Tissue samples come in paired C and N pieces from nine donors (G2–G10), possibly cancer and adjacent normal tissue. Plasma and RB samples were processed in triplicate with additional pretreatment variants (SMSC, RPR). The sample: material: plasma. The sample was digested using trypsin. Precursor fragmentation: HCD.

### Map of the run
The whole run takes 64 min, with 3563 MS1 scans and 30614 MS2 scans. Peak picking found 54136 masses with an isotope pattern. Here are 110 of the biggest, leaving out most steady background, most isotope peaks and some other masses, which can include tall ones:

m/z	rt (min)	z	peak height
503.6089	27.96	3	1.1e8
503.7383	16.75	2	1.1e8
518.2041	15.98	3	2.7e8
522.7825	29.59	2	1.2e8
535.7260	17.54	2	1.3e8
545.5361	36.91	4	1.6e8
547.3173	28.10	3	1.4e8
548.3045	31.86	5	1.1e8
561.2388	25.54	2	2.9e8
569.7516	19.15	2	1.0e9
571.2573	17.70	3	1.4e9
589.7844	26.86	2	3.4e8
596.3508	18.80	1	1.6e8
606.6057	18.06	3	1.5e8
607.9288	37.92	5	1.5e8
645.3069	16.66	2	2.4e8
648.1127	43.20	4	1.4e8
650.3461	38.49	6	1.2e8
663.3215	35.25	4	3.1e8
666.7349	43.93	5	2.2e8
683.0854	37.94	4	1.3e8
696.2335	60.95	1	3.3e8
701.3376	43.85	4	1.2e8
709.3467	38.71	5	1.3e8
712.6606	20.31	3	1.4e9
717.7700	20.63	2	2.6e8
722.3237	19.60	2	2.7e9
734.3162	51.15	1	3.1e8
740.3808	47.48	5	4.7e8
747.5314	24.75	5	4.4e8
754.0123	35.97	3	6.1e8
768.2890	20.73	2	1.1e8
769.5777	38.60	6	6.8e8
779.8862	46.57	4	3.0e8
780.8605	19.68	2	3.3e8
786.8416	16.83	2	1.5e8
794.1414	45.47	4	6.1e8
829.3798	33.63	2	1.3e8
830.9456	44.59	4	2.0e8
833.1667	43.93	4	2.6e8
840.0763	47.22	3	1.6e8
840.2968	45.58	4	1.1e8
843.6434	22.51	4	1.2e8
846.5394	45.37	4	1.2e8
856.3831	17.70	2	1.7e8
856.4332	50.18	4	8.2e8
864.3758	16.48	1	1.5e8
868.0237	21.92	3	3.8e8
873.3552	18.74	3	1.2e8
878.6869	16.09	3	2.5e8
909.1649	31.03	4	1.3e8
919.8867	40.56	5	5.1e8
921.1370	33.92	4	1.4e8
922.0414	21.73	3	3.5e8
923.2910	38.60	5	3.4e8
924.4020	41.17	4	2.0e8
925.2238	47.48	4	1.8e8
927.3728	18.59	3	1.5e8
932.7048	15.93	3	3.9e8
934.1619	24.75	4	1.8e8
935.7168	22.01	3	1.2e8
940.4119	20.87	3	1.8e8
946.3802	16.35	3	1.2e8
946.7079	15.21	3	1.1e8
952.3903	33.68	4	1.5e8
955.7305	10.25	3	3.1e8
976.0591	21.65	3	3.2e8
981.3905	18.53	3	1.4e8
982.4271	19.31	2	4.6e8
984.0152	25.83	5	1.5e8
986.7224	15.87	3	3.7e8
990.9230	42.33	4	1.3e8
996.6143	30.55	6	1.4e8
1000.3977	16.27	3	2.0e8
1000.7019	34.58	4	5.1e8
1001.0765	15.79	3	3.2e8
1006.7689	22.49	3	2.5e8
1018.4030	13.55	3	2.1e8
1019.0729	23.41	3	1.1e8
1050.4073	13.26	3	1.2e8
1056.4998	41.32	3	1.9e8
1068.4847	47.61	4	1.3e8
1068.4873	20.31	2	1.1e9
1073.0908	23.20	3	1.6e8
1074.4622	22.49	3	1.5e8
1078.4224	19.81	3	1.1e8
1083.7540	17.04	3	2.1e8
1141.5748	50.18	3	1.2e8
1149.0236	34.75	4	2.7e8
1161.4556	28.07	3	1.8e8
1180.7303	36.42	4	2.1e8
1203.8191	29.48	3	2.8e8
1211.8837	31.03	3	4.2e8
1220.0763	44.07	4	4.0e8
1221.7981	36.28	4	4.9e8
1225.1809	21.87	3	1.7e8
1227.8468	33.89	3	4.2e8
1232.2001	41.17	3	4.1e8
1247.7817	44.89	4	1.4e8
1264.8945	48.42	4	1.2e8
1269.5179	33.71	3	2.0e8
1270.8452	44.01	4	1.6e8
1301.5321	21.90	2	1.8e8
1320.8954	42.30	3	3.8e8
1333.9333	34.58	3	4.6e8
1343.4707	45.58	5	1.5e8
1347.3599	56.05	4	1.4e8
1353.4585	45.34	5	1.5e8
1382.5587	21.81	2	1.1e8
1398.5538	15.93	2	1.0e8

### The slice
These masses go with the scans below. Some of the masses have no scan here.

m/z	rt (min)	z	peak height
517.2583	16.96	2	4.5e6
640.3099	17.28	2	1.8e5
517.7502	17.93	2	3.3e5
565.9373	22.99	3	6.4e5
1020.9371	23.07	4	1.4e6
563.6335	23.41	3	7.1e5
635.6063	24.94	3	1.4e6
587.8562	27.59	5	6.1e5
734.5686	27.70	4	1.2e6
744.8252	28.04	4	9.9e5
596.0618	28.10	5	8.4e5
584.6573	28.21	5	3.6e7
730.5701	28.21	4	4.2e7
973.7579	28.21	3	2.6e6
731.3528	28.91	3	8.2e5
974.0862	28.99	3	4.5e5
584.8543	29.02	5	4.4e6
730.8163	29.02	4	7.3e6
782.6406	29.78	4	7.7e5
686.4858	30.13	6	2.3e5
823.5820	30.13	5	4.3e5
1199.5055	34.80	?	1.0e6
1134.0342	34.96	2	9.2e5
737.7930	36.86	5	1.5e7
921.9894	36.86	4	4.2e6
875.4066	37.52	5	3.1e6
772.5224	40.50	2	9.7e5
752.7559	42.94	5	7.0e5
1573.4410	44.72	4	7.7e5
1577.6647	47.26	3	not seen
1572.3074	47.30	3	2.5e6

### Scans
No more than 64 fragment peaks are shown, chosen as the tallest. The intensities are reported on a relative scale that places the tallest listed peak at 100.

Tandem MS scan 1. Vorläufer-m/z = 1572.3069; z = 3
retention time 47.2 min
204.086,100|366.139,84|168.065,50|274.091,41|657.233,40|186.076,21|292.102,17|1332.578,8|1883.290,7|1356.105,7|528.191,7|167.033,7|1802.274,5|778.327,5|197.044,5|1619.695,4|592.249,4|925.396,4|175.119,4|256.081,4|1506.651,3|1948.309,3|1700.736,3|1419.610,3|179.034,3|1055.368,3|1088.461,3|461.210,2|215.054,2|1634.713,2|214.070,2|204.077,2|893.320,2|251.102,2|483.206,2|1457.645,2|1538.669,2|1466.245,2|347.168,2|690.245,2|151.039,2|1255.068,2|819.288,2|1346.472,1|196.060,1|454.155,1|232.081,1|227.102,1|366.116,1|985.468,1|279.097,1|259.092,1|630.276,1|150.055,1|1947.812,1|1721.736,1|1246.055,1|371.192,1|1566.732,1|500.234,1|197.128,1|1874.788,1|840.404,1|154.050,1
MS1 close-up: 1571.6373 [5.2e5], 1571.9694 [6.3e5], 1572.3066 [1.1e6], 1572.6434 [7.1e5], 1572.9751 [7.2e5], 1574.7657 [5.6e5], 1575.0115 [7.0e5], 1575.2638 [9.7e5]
Fragment annotation:
- ox HexNAc, 204.086
- ox HexHexNAc, 366.139
- ox HexNAc-2H2O, 168.065
- ox NeuAc-H2O, 274.091
- ox HexHexNAcNeuAc, 657.233
- ox HexNAc-H2O, 186.076
- ox NeuAc, 292.102
- y10, 1332.578
- Y1^2, 1356.105
- ox Hex2HexNAc, 528.191
- y6, 778.327
- Y4^2, 1619.695
- y5, 592.249
- y7, 925.396
- y1, 175.119
- y12, 1506.651
- Y5^2, 1700.736
- y11, 1419.610
- y8, 1088.461
- y4, 461.210
- y13, 1634.713
- b4-NH3, 483.206
- Y2^2, 1457.645
- Y3^2, 1538.669
- y3, 347.168
- b8-NH3, 985.468
- internal-EE, 259.092
- b5-NH3, 630.276
- b3, 371.192
- b4, 500.234
Assignment: QLEEFLN[Glycan:HexNAc4Hex5NeuAc2]QSSPFYFWMNGDR as its M+2 isotope 0.90

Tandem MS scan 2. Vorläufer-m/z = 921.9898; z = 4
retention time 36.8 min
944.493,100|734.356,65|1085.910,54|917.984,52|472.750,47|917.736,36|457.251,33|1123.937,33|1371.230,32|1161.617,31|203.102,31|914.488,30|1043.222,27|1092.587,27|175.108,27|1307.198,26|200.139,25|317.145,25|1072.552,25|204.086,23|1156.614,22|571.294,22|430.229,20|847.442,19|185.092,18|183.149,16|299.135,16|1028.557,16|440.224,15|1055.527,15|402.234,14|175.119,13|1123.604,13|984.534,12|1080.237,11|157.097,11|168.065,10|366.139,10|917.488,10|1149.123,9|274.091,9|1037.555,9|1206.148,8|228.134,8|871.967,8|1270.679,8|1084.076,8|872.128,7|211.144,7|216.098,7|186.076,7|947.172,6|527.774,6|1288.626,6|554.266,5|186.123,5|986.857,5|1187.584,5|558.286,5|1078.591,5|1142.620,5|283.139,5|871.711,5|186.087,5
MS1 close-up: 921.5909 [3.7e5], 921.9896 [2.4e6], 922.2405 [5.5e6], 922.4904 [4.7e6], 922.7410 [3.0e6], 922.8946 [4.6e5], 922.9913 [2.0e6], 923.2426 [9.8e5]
Fragment annotation:
- y8, 944.493
- y6, 734.356
- y28^3, 1085.910
- prec-NH3^4 isotope, 917.984
- y8^2, 472.750
- prec-NH3^4, 917.736
- y4, 457.251
- y29^3 isotope, 1123.937
- b24^2, 1371.230
- y30^3, 1161.617
- b2, 203.102
- b24^3, 914.488
- y27^3, 1043.222
- a2, 175.108
- b23^2, 1307.198
- internal-NI-CO, 200.139
- b3, 317.145
- y9, 1072.552
- y5, 571.294
- b4, 430.229
- y7, 847.442
- b2-H2O, 185.092
- internal-PI-CO, 183.149
- b3-H2O, 299.135
- y4-NH3, 440.224
- y9-NH3, 1055.527
- a4, 402.234
- y1, 175.119
- y29^3, 1123.604
- b26^3, 984.534
- prec-H2O^4, 917.488
- internal-NI, 228.134
- internal-PI, 211.144
- internal-TN, 216.098
- y11, 1288.626
- y5-NH3, 554.266
- y10, 1187.584
- b5, 558.286
- b19^2, 1078.591
- internal-PGQ, 283.139
- internal-QG, 186.087
Assignment: TTNIQGINLLFSSRRGHLFLQTDQPIYNPGQR 0.90

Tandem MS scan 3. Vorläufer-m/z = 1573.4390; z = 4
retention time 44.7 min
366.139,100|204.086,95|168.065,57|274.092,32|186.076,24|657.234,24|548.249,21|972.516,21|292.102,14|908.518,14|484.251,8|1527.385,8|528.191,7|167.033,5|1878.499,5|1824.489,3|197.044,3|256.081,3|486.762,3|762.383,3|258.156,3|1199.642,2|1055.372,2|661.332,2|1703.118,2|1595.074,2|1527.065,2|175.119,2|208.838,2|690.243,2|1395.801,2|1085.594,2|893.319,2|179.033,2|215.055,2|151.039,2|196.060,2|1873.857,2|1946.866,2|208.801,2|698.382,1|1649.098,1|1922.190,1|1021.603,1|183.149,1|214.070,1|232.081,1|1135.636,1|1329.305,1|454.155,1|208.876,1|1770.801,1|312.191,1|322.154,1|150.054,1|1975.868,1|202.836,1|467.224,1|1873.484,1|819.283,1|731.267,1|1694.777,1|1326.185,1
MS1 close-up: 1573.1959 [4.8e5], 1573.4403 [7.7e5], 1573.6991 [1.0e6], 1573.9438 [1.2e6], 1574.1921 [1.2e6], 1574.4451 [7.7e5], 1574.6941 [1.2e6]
Fragment annotation: no ion series assigned
Assignment: unknown

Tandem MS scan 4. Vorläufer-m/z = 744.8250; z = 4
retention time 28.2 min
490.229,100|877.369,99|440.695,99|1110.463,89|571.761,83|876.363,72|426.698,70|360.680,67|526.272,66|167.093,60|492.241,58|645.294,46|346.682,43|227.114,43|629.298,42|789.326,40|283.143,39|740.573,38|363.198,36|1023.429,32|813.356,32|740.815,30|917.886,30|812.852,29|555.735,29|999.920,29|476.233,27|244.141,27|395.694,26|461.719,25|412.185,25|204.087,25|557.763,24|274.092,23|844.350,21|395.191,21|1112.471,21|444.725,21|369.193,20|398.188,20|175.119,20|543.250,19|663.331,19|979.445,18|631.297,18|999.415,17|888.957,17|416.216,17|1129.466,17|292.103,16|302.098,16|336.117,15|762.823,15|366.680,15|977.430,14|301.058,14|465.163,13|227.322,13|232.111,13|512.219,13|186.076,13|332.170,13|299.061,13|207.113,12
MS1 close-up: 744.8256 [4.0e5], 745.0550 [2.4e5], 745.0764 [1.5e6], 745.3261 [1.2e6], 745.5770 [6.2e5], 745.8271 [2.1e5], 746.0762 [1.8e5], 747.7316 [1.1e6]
Fragment annotation:
- b8^2, 490.229
- b14^2, 877.369
- b7^2, 440.695
- y9, 1110.463
- b9^2, 571.761
- y7, 876.363
- b6^2, 360.680
- b5, 526.272
- y4, 492.241
- b10^2, 645.294
- b2-NH3, 227.114
- y5, 629.298
- y6, 789.326
- prec-NH3^4, 740.573
- y3, 363.198
- y8, 1023.429
- b13^2 isotope, 813.356
- y15^2, 917.886
- b13^2, 812.852
- y9^2, 555.735
- y16^2 isotope, 999.920
- b2, 244.141
- y14^2, 844.350
- y1, 175.119
- b8, 979.445
- y16^2, 999.415
- internal-GDE, 302.098
- internal-YGD, 336.117
- y13^2, 762.823
- b16^2, 977.430
- internal-YGDE, 465.163
- y8^2, 512.219
Assignment: SRPANH[Carbamidomethyl]C[Carbamidomethyl]VYFYGDEISFSC[Carbamidomethyl]HETSR 0.70 / other 0.30

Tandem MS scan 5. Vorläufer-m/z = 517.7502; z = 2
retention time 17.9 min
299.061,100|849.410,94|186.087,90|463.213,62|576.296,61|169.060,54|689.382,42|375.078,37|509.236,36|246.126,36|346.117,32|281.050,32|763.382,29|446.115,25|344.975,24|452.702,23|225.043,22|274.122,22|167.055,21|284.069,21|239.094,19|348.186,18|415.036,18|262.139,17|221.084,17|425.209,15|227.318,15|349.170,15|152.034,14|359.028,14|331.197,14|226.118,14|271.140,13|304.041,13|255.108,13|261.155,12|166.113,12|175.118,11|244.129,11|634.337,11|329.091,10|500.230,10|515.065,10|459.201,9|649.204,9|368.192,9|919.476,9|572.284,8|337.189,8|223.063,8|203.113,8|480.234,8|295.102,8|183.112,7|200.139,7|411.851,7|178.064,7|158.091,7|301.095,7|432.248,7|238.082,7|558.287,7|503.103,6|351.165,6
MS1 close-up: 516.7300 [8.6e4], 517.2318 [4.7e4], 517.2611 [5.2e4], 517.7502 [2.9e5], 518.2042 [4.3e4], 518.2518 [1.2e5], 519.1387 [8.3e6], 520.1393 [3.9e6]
Fragment annotation:
- y7, 849.410
- b2, 186.087
- y4, 463.213
- y5, 576.296
- b2-NH3, 169.060
- y6, 689.382
- prec-NH3^2, 509.236
- internal-C[Carbamidomethyl]I-CO, 246.126
- b3, 346.117
- internal-C[Carbamidomethyl]I, 274.122
- y3, 348.186
- y7^2, 425.209
- y2, 261.155
- y2-NH3, 244.129
- b3-NH3, 329.091
- b4, 459.201
- b5, 572.284
- y8-H2O^2, 480.234
- a2, 158.091
- y5-H2O, 558.287
Assignment: GQC[Carbamidomethyl]IIN[Deamidated]SNK 0.70 / GQC[Carbamidomethyl]IINSN[Deamidated]K 0.30
Same sequence; the site is what is uncertain.

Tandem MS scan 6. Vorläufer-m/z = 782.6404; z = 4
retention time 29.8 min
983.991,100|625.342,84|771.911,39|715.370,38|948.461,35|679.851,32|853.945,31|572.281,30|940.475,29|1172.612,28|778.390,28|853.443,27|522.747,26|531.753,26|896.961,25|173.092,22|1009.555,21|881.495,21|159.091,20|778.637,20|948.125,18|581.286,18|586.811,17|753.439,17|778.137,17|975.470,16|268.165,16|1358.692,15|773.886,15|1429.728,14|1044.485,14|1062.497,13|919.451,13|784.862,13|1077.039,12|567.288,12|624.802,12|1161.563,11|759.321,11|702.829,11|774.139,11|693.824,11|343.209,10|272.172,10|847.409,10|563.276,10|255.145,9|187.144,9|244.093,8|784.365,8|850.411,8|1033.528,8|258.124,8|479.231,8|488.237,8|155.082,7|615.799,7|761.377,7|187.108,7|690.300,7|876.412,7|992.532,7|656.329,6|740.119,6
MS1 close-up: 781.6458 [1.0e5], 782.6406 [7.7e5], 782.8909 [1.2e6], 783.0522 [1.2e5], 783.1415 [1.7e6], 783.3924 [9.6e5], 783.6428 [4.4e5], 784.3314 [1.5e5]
Fragment annotation:
- y17^2, 983.991
- y6, 625.342
- y13^2, 771.911
- y12^2, 715.370
- y25^3 isotope, 948.461
- y11^2, 679.851
- y14^2 isotope, 853.945
- b11-H2O^2, 572.281
- y16^2, 940.475
- y10, 1172.612
- prec-NH3^4, 778.390
- y14^2, 853.443
- b10-H2O^2, 522.747
- b10^2, 531.753
- y15^2, 896.961
- b2, 173.092
- y9, 1009.555
- y8, 881.495
- immonium W, 159.091
- prec-NH3^4 isotope, 778.637
- y25^3, 948.125
- b11^2, 581.286
- y10^2, 586.811
- y7, 753.439
- prec-H2O^4, 778.137
- b9, 975.470
- b3-H2O, 268.165
- y11, 1358.692
- y12, 1429.728
- b10-H2O, 1044.485
- b10, 1062.497
- b15-H2O^2 isotope, 784.862
- y19^2, 1077.039
- b12^2, 624.802
- b11, 1161.563
- b14-H2O^2, 702.829
- y3, 343.209
- y2, 272.172
- b8, 847.409
- y2-NH3, 255.145
- b15-H2O^2, 784.365
- y18^2, 1033.528
- internal-AW, 258.124
- b9-H2O^2, 479.231
- b9^2, 488.237
- b2-H2O, 155.082
- b12-H2O^2, 615.799
- internal-SV, 187.108
- y9-NH3, 992.532
- y17^3, 656.329
Assignment: ATLSC[Carbamidomethyl]RASQSVSSSYLAWYQQKPGQAPR 0.99

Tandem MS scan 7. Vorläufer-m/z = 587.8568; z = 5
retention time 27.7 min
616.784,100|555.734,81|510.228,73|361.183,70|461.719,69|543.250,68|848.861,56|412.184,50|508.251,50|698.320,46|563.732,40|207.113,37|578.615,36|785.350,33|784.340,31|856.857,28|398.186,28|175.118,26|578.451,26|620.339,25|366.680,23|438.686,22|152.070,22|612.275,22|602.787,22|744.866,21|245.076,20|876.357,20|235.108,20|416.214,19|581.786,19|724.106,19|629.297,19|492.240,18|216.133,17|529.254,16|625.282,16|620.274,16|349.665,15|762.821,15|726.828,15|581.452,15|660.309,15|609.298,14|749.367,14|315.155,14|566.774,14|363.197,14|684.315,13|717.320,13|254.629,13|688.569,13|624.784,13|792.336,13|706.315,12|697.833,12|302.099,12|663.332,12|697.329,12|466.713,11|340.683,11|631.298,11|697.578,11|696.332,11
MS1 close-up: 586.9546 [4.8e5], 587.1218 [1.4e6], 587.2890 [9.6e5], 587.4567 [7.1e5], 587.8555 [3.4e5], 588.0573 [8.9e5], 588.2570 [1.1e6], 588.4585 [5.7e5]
Fragment annotation: no ion series assigned
Assignment: not identified

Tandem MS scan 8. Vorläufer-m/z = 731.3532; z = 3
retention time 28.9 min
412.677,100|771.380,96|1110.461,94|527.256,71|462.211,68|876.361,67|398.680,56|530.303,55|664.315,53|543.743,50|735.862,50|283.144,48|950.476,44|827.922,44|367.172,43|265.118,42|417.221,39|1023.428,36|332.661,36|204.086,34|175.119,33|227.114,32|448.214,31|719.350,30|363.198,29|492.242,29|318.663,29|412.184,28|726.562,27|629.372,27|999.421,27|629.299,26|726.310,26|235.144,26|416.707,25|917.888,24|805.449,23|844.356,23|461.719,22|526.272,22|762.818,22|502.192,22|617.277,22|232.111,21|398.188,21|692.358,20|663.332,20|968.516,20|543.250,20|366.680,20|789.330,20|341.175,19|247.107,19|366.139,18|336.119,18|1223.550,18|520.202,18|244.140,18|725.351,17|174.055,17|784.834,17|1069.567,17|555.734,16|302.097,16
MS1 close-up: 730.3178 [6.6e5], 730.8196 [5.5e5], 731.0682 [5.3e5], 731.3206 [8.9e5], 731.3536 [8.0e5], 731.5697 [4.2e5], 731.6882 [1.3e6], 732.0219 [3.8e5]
Fragment annotation:
- y14^2, 771.380
- y13^2, 735.862
- y18^2, 950.476
- y15^2, 827.922
- a2, 265.118
- y1, 175.119
- y3, 363.198
- y7, 805.449
- y8, 968.516
- b5-H2O, 520.202
- prec-H2O^3, 725.351
- y9, 1069.567
Assignment: EYSGTIASEANTYLNSKSTR 0.99
Likely interfering peptide: SRPANHC[Carbamidomethyl]VYFYGDEISFSC[Carbamidomethyl]HETSR, 4+, precursor 730.57. Ions: b2 244.140, y4 492.242, b5 526.272, y5 629.299, b6 663.332, y6 789.330, y7 876.361, y8 1023.428, y9 1110.461, y10 1223.550

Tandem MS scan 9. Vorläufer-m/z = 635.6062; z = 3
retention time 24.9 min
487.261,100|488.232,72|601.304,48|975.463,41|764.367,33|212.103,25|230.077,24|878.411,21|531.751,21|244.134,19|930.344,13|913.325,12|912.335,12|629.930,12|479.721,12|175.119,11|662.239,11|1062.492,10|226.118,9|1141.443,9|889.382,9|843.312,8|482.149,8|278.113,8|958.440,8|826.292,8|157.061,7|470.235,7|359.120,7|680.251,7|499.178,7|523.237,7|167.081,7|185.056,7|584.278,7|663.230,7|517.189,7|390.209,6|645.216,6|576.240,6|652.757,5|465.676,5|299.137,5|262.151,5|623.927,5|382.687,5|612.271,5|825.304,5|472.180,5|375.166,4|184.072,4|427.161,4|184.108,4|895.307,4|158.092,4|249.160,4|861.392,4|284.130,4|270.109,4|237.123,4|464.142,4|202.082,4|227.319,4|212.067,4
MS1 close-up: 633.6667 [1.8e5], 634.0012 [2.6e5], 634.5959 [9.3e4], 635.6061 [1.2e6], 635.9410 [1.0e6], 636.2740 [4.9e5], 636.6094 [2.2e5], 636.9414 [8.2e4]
Fragment annotation:
- y4, 487.261
- y8^2, 488.232
- y5, 601.304
- y8, 975.463
- y6, 764.367
- internal-PN, 212.103
- b2, 230.077
- y7, 878.411
- y9^2, 531.751
- y4^2, 244.134
- b8, 930.344
- b8-NH3, 913.325
- b8-H2O, 912.335
- prec-NH3^3, 629.930
- y8-NH3^2, 479.721
- y1, 175.119
- b6-H2O, 662.239
- y9, 1062.492
- internal-PQ, 226.118
- b10, 1141.443
- b7, 843.312
- internal-NY, 278.113
- y8-NH3, 958.440
- b7-NH3, 826.292
- y4-NH3, 470.235
- b3, 359.120
- b6, 680.251
- b5-H2O, 499.178
- y9-NH3^2, 523.237
- y5-NH3, 584.278
- b6-NH3, 663.230
- b5, 517.189
- y3, 390.209
- internal-SPN, 299.137
- y2, 262.151
- y6^2, 382.687
- b7-H2O, 825.304
- internal-PNY, 375.166
- internal-PN-CO, 184.108
- y1-NH3, 158.092
- a2, 202.082
- b2-H2O, 212.067
Assignment: N[Deamidated]NEGTYYSPNYNPQSR 0.60 / NN[Deamidated]EGTYYSPNYNPQSR 0.40
Same sequence; the site is what is uncertain.

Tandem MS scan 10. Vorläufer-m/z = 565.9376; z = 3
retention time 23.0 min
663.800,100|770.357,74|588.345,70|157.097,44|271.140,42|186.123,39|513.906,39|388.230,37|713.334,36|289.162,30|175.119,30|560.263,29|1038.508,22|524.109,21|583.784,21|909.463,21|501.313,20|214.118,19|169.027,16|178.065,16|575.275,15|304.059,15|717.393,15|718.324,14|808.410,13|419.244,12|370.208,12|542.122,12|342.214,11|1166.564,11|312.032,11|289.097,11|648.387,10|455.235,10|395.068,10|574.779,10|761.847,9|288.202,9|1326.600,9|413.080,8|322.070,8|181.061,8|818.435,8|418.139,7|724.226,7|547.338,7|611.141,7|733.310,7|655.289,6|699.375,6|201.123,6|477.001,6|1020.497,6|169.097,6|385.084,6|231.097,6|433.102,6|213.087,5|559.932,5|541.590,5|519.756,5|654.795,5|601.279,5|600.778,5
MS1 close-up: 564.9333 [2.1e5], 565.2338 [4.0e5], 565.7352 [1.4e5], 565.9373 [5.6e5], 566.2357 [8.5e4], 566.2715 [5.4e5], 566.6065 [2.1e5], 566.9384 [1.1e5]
Fragment annotation:
- y10^2, 663.800
- y12^2, 770.357
- b2, 157.097
- b3, 271.140
- internal-VN-CO, 186.123
- y12^3, 513.906
- y11^2, 713.334
- y1, 175.119
- prec-NH3^3, 560.263
- y8, 1038.508
- y9^2, 583.784
- y7, 909.463
- internal-VN, 214.118
- y9-NH3^2, 575.275
- y6, 808.410
- y3, 419.244
- b4, 370.208
- a4, 342.214
- y9, 1166.564
- internal-C[Carbamidomethyl]Q, 289.097
- y5, 648.387
- y7^2, 455.235
- y9-H2O^2, 574.779
- y12-NH3^2, 761.847
- y2, 288.202
- y10, 1326.600
- internal-C[Carbamidomethyl]QE, 418.139
- y4, 547.338
- y10-NH3^2, 655.289
- y8-H2O, 1020.497
- internal-ET, 231.097
- internal-ET-H2O, 213.087
- prec-H2O^3, 559.932
- y8^2, 519.756
- y10-H2O^2, 654.795
Assignment: GVNVC[Carbamidomethyl]QETC[Carbamidomethyl]TKMIR 0.99

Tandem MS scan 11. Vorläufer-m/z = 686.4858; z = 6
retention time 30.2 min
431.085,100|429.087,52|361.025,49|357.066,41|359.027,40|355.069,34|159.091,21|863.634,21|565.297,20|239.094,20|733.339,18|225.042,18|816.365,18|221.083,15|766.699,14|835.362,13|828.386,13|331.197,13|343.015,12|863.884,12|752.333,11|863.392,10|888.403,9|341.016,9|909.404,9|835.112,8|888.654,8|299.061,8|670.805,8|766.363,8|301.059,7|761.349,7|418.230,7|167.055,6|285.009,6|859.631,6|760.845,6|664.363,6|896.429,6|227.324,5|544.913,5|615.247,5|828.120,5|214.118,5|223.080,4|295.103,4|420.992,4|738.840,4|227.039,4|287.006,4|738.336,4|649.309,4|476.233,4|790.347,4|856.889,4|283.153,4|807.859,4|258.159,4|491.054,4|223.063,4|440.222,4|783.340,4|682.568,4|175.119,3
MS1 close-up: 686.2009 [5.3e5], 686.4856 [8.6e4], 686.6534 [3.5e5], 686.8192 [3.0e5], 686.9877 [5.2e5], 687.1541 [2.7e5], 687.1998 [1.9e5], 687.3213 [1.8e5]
Fragment annotation:
- immonium W, 159.091
- y5, 565.297
- y19^3, 733.339
- b13^2, 816.365
- y20^3 isotope, 766.699
- y21^3, 828.386
- y3, 331.197
- b12^2, 752.333
- b14^2, 909.404
- b11^2, 670.805
- y20^3, 766.363
- y4, 418.230
- y6, 664.363
- b2, 214.118
- y5^2, 283.153
- b13-NH3^2, 807.859
Assignment: VNYKDRSPC[Carbamidomethyl]YGYQWVSEEHEEAHHTAYLVFSPSK 0.90

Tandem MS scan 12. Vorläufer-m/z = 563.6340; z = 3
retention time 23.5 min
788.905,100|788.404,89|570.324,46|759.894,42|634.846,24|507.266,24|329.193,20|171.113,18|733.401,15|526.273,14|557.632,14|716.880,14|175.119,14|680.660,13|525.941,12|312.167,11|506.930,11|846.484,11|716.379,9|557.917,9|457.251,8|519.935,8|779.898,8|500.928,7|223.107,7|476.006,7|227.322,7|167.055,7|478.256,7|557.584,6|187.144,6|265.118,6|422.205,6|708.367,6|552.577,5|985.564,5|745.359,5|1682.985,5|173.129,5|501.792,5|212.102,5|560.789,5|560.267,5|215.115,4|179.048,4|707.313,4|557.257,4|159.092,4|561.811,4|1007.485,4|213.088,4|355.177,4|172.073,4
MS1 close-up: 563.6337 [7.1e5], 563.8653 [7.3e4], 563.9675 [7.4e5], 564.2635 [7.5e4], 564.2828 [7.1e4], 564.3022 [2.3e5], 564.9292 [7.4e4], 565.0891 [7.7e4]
Fragment annotation:
- y13^2 isotope, 788.905
- y13^2, 788.404
- y9^2, 570.324
- y12^2, 759.894
- y10^2, 634.846
- y3, 329.193
- b2, 171.113
- y6, 733.401
- y13^3 isotope, 526.273
- prec-H2O^3, 557.632
- y11^2 isotope, 716.880
- y1, 175.119
- y13^3, 525.941
- y3-NH3, 312.167
- y12^3, 506.930
- y7, 846.484
- y11^2, 716.379
- y4, 457.251
- y13-NH3^2, 779.898
- b7^2, 422.205
- y8-NH3, 985.564
- y8^2, 501.792
- y2-NH3, 215.115
- y9-NH3^2, 561.811
Assignment: LGSYEHRIYLQPGR 0.99

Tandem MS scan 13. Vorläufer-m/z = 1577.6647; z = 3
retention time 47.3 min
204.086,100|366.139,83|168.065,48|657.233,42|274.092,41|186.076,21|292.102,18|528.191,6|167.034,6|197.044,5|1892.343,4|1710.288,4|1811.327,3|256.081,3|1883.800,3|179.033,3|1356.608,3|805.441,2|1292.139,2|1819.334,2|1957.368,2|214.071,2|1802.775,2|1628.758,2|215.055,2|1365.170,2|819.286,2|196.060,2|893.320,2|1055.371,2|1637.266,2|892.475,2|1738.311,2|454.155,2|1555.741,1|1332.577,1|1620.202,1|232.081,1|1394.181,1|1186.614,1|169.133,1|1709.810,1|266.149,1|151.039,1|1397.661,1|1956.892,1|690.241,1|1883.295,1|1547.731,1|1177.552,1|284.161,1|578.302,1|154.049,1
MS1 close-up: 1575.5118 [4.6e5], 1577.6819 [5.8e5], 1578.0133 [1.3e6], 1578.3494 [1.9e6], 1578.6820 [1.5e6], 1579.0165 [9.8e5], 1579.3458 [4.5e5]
Fragment annotation: no ion series assigned
Assignment: no peptide assigned

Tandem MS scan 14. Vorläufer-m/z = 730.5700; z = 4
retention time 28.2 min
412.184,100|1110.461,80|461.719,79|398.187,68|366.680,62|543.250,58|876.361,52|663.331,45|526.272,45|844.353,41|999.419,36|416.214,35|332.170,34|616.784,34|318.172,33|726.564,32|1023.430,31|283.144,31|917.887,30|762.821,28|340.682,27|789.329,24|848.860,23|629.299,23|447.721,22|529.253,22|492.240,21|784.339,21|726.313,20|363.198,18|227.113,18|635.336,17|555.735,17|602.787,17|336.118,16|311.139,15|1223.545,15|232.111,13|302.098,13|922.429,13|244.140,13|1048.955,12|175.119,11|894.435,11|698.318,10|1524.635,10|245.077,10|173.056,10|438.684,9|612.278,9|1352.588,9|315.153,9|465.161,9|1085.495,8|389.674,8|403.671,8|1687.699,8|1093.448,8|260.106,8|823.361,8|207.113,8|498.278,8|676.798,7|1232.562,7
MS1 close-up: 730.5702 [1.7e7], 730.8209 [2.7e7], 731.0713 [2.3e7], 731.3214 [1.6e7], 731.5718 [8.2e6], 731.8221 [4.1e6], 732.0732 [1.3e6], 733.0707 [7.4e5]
Fragment annotation:
- b7^2, 412.184
- y9, 1110.461
- b8^2, 461.719
- b9^2, 543.250
- y7, 876.361
- b6, 663.331
- b5, 526.272
- y14^2, 844.353
- y16^2, 999.419
- b6^2, 332.170
- b10^2, 616.784
- prec-NH3^4 isotope, 726.564
- y8, 1023.430
- internal-YF-CO, 283.144
- y15^2, 917.887
- y13^2, 762.821
- y6, 789.329
- b14^2, 848.860
- y5, 629.299
- y4, 492.240
- b13^2, 784.339
- prec-NH3^4, 726.313
- y3, 363.198
- b2-NH3, 227.113
- a6, 635.336
- y9^2, 555.735
- internal-YGD, 336.118
- internal-YF, 311.139
- y10, 1223.545
- internal-C[Carbamidomethyl]V-CO, 232.111
- internal-GDE, 302.098
- b8, 922.429
- b2, 244.140
- y17^2, 1048.955
- y1, 175.119
- a8, 894.435
- b11^2, 698.318
- y13, 1524.635
- internal-DE, 245.077
- internal-GD, 173.056
- y7^2, 438.684
- y10^2, 612.278
- y11, 1352.588
- y5^2, 315.153
- internal-YGDE, 465.161
- b9, 1085.495
- b7-NH3^2, 403.671
- y14, 1687.699
- internal-C[Carbamidomethyl]V, 260.106
- b7, 823.361
- a5, 498.278
- y11^2, 676.798
- b10, 1232.562
Assignment: SRPANHC[Carbamidomethyl]VYFYGDEISFSC[Carbamidomethyl]HETSR 0.99

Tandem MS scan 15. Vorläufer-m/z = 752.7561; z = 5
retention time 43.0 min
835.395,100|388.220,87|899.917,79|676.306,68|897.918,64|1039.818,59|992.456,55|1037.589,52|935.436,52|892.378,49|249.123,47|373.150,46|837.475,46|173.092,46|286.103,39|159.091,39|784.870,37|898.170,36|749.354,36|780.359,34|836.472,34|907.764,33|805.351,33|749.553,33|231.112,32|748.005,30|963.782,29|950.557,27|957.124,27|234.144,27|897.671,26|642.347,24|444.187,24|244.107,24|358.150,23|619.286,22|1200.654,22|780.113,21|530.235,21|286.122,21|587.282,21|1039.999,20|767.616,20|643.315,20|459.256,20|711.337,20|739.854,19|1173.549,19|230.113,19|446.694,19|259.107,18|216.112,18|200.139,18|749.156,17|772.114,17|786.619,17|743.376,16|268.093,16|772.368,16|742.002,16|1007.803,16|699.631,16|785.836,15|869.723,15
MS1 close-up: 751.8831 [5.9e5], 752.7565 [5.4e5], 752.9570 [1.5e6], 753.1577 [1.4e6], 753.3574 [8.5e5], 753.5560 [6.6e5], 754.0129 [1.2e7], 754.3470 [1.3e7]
Fragment annotation: no ion series assigned
Assignment: unassigned

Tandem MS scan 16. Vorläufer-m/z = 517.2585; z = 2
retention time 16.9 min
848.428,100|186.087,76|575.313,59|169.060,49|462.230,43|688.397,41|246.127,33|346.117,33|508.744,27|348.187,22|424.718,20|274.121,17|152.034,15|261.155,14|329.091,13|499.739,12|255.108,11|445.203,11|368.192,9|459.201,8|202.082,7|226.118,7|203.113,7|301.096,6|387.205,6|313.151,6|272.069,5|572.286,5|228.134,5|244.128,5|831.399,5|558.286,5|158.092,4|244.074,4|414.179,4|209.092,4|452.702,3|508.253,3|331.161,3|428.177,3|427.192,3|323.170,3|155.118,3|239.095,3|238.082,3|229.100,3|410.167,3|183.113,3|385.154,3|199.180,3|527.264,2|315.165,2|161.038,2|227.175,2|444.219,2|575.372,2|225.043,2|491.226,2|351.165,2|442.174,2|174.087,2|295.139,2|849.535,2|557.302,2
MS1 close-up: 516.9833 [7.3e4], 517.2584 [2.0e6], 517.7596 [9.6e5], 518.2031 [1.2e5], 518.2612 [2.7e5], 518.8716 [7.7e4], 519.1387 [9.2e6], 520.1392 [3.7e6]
Fragment annotation:
- y7, 848.428
- b2, 186.087
- y5, 575.313
- b2-NH3, 169.060
- y4, 462.230
- y6, 688.397
- internal-C[Carbamidomethyl]I-CO, 246.127
- b3, 346.117
- prec-NH3^2, 508.744
- y3, 348.187
- y7^2, 424.718
- internal-C[Carbamidomethyl]I, 274.121
- y2, 261.155
- b3-NH3, 329.091
- y4-NH3, 445.203
- b4, 459.201
- internal-NS, 202.082
- internal-C[Carbamidomethyl]II, 387.205
- b5, 572.286
- internal-IN, 228.134
- y2-NH3, 244.128
- y7-NH3, 831.399
- y5-NH3, 558.286
- a2, 158.092
- prec-H2O^2, 508.253
- y3-NH3, 331.161
- internal-II-CO, 199.180
- internal-INS, 315.165
- internal-II, 227.175
- y4-H2O, 444.219
- b4-NH3, 442.174
- internal-NS-CO, 174.087
- y5-H2O, 557.302
Assignment: GQC[Carbamidomethyl]IINSNK 0.99

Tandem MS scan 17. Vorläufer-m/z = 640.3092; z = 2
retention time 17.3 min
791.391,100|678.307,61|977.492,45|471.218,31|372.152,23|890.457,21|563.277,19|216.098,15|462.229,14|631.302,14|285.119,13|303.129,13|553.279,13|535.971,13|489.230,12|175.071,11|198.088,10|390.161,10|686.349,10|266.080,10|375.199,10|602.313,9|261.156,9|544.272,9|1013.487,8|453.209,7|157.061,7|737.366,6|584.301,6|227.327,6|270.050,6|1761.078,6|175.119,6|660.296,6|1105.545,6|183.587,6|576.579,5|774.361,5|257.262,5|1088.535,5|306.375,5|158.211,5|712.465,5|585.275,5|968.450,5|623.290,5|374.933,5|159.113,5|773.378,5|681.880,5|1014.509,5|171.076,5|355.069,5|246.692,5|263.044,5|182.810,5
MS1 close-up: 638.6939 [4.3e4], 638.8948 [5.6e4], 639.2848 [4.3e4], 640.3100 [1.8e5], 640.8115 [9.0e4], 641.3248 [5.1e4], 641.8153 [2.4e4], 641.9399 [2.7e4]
Fragment annotation:
- y9, 977.492
- b4-H2O, 372.152
- y8, 890.457
- b2, 216.098
- prec-H2O^2, 631.302
- b3-H2O, 285.119
- b3, 303.129
- b2-H2O, 198.088
- b4, 390.161
- y1, 175.119
Assignment: TNSSTSPSLETR 0.90

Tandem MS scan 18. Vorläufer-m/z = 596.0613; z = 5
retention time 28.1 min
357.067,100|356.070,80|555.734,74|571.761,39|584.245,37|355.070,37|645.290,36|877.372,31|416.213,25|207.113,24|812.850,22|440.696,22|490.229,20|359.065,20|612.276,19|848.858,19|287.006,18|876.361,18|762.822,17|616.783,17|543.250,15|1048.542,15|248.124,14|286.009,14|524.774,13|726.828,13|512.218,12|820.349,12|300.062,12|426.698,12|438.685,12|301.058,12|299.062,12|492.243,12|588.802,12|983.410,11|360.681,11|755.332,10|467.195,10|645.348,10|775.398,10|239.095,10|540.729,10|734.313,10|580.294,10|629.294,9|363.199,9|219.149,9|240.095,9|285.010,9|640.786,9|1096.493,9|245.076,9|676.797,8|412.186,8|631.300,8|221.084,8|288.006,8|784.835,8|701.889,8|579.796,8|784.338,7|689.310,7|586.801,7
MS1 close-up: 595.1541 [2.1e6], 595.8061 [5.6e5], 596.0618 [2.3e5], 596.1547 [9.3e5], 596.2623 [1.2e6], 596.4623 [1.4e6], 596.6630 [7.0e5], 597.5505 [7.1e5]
Compared with scan 14, this peptide measures about 57.02 Da heavier. The peaks in common include that scan's y4, y5, y7, y7^2, y9^2, y10^2, y11^2 and y13^2. Shifted by that mass, divided by the ion's charge: scan 14's b6^2 to 360.681, b7^2 to 440.696, b8^2 to 490.229, b9^2 to 571.761, b10^2 to 645.290.
Fragment annotation:
- y9^2, 555.734
- b9^2, 571.761
- b10^2, 645.290
- b14^2, 877.372
- b13^2, 812.850
- b7^2, 440.696
- b8^2, 490.229
- y10^2, 612.276
- y7, 876.361
- y13^2, 762.822
- b11^2, 726.828
- y8^2, 512.218
- y7^2, 438.685
- y4, 492.243
- b6^2, 360.681
- b12^2, 755.332
- y12^2, 734.313
- y5, 629.294
- y3, 363.199
- y11^2, 676.797
Assignment: SRPANH[Carbamidomethyl]C[Carbamidomethyl]VYFYGDEISFSC[Carbamidomethyl]HETSR 0.70 / other 0.30

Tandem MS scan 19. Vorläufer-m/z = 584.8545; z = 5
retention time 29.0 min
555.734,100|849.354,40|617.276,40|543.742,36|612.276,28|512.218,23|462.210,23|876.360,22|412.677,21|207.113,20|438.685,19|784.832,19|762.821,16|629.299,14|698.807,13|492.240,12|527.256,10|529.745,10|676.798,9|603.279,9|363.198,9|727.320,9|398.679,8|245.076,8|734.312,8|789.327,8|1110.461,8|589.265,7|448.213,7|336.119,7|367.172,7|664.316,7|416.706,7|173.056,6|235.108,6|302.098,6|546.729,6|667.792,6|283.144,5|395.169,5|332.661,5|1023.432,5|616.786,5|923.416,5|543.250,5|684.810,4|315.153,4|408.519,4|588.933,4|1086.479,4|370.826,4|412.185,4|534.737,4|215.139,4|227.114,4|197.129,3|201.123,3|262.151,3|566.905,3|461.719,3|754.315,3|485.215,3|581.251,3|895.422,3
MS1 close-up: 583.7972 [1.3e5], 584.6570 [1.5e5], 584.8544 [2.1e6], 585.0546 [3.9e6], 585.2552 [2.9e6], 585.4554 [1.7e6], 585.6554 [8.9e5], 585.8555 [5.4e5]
Against scan 14, this peptide measures about 0.99 Da heavier. The peaks in common include that scan's y7, y7^2, y8, y9, y9^2, y10^2, y11^2 and y13^2. Moved by the same mass, divided by the ion's charge: scan 14's b5 to 527.256, b6 to 664.316, b6^2 to 332.661, b7^2 to 412.677, b8 to 923.416.
Fragment annotation:
- y9^2, 555.734
- b14^2, 849.354
- b10^2, 617.276
- b9^2, 543.742
- y10^2, 612.276
- y8^2, 512.218
- b8^2, 462.210
- y7, 876.360
- b7^2, 412.677
- internal-SF-CO, 207.113
- y7^2, 438.685
- b13^2, 784.832
- y13^2, 762.821
- y5, 629.299
- b11^2, 698.807
- y4, 492.240
- b5, 527.256
- y11^2, 676.798
- y3, 363.198
- b12^2, 727.320
- internal-DE, 245.076
- y12^2, 734.312
- y6, 789.327
- y9, 1110.461
- internal-YGD, 336.119
- b6, 664.316
- internal-GD, 173.056
- internal-SF, 235.108
- internal-GDE, 302.098
- y9-H2O^2, 546.729
- y11-H2O^2, 667.792
- y6^2, 395.169
- b6^2, 332.661
- y8, 1023.432
- b8, 923.416
- y5^2, 315.153
- y10^3, 408.519
- b9, 1086.479
- y9^3, 370.826
- b9-H2O^2, 534.737
- b2-NH3, 227.114
- internal-IS, 201.123
- y2, 262.151
- y13-NH3^2, 754.315
- b12^3, 485.215
- prec-H2O^5, 581.251
- a8, 895.422
Assignment: SRPAN[Deamidated]HC[Carbamidomethyl]VYFYGDEISFSC[Carbamidomethyl]HETSR 0.95

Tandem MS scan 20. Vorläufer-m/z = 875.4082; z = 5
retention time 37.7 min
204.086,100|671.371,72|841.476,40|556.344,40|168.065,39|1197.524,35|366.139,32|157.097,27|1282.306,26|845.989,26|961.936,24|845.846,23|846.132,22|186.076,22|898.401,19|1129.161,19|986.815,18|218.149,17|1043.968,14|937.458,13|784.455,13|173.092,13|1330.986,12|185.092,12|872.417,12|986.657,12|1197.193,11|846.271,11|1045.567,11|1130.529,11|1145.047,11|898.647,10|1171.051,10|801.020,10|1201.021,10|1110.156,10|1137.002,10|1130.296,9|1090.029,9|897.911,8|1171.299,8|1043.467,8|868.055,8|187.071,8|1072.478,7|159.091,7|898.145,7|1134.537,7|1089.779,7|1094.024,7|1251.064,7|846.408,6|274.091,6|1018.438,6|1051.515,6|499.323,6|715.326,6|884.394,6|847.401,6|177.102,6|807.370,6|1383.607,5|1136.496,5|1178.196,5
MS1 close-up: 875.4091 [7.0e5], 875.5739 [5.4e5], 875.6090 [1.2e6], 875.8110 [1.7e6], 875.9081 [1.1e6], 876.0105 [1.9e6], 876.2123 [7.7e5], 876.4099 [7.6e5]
Fragment annotation:
- y7, 671.371
- y9, 841.476
- y6, 556.344
- b32^3 isotope, 1197.524
- a2, 157.097
- b18^2, 961.936
- b30^3, 1129.161
- y2, 218.149
- b19^2 isotope, 1043.968
- y17^2, 937.458
- y8, 784.455
- b2, 185.092
- b32^3, 1197.193
- y11, 1045.567
- b22^3, 801.020
- b22^2, 1201.021
- b29^3, 1110.156
- b21^2 isotope, 1137.002
- b17^2, 897.911
- b19^2, 1043.467
- y19^2, 1051.515
- y5, 499.323
- b16-H2O^2, 807.370
- b21^2, 1136.496
Assignment: SPPEISHGVVAHMSDSYQYGEEVTYKC[Carbamidomethyl]FEGFGIDGPAIAK 0.90

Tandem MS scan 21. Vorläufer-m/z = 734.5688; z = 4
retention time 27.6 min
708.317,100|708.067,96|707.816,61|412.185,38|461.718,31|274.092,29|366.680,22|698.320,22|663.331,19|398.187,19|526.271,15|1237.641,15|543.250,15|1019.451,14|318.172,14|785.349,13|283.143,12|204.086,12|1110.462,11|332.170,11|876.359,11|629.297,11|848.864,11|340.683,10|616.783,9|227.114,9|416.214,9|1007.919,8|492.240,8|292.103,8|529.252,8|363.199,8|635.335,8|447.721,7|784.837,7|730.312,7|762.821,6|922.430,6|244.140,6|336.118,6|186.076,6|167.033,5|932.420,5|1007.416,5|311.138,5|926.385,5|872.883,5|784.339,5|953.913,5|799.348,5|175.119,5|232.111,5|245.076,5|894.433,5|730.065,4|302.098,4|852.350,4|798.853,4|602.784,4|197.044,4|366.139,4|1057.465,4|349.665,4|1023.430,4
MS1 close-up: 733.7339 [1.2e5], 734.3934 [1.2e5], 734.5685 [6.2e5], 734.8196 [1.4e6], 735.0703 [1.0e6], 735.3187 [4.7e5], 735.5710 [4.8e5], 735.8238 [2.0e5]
Fragment annotation: no ion series assigned
Assignment: unassigned

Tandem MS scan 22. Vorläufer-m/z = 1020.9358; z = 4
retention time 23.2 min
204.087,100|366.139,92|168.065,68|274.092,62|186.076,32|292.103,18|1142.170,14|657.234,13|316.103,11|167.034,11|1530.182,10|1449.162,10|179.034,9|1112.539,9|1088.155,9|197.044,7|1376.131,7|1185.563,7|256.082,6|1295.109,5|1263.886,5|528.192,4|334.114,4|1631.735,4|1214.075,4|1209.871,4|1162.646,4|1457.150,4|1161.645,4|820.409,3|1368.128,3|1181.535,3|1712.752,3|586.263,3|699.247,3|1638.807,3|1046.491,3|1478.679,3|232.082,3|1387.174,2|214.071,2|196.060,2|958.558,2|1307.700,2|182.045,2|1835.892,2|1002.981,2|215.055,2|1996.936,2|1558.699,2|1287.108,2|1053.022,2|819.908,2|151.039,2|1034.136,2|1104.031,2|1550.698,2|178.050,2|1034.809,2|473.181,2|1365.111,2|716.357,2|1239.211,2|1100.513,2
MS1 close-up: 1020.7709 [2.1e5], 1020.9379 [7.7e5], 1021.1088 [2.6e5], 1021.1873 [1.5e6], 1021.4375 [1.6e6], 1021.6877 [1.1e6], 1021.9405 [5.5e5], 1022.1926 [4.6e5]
Fragment annotation: no ion series assigned
Assignment: no reliable match

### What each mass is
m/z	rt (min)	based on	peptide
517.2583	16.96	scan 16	GQC[Carbamidomethyl]IINSNK
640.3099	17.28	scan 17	TNSSTSPSLETR
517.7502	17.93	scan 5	GQC[Carbamidomethyl]IIN[Deamidated]SNK (site uncertain)
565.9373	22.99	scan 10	GVNVC[Carbamidomethyl]QETC[Carbamidomethyl]TKMIR
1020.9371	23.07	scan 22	no label
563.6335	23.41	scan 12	LGSYEHRIYLQPGR
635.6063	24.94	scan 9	N[Deamidated]NEGTYYSPNYNPQSR (site uncertain)
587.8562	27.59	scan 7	no label
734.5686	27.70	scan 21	no label
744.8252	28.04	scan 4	SRPANH[Carbamidomethyl]C[Carbamidomethyl]VYFYGDEISFSC[Carbamidomethyl]HETSR (uncertain)
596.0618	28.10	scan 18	SRPANH[Carbamidomethyl]C[Carbamidomethyl]VYFYGDEISFSC[Carbamidomethyl]HETSR (uncertain)
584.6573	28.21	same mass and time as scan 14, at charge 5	SRPANHC[Carbamidomethyl]VYFYGDEISFSC[Carbamidomethyl]HETSR
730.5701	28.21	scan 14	SRPANHC[Carbamidomethyl]VYFYGDEISFSC[Carbamidomethyl]HETSR
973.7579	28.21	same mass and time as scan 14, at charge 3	SRPANHC[Carbamidomethyl]VYFYGDEISFSC[Carbamidomethyl]HETSR
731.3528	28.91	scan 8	EYSGTIASEANTYLNSKSTR
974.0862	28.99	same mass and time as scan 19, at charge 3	SRPAN[Deamidated]HC[Carbamidomethyl]VYFYGDEISFSC[Carbamidomethyl]HETSR
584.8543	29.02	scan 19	SRPAN[Deamidated]HC[Carbamidomethyl]VYFYGDEISFSC[Carbamidomethyl]HETSR
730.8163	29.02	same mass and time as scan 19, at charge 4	SRPAN[Deamidated]HC[Carbamidomethyl]VYFYGDEISFSC[Carbamidomethyl]HETSR
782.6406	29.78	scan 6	ATLSC[Carbamidomethyl]RASQSVSSSYLAWYQQKPGQAPR
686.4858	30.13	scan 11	VNYKDRSPC[Carbamidomethyl]YGYQWVSEEHEEAHHTAYLVFSPSK
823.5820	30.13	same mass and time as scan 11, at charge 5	VNYKDRSPC[Carbamidomethyl]YGYQWVSEEHEEAHHTAYLVFSPSK
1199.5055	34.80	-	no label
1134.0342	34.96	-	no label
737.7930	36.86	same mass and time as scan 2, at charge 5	TTNIQGINLLFSSRRGHLFLQTDQPIYNPGQR
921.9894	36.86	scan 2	TTNIQGINLLFSSRRGHLFLQTDQPIYNPGQR
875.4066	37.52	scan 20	SPPEISHGVVAHMSDSYQYGEEVTYKC[Carbamidomethyl]FEGFGIDGPAIAK
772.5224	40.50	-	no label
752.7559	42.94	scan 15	no label
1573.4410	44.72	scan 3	no label
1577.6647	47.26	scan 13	no label
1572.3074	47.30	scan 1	QLEEFLN[Glycan:HexNAc4Hex5NeuAc2]QSSPFYFWMNGDR as its M+2 isotope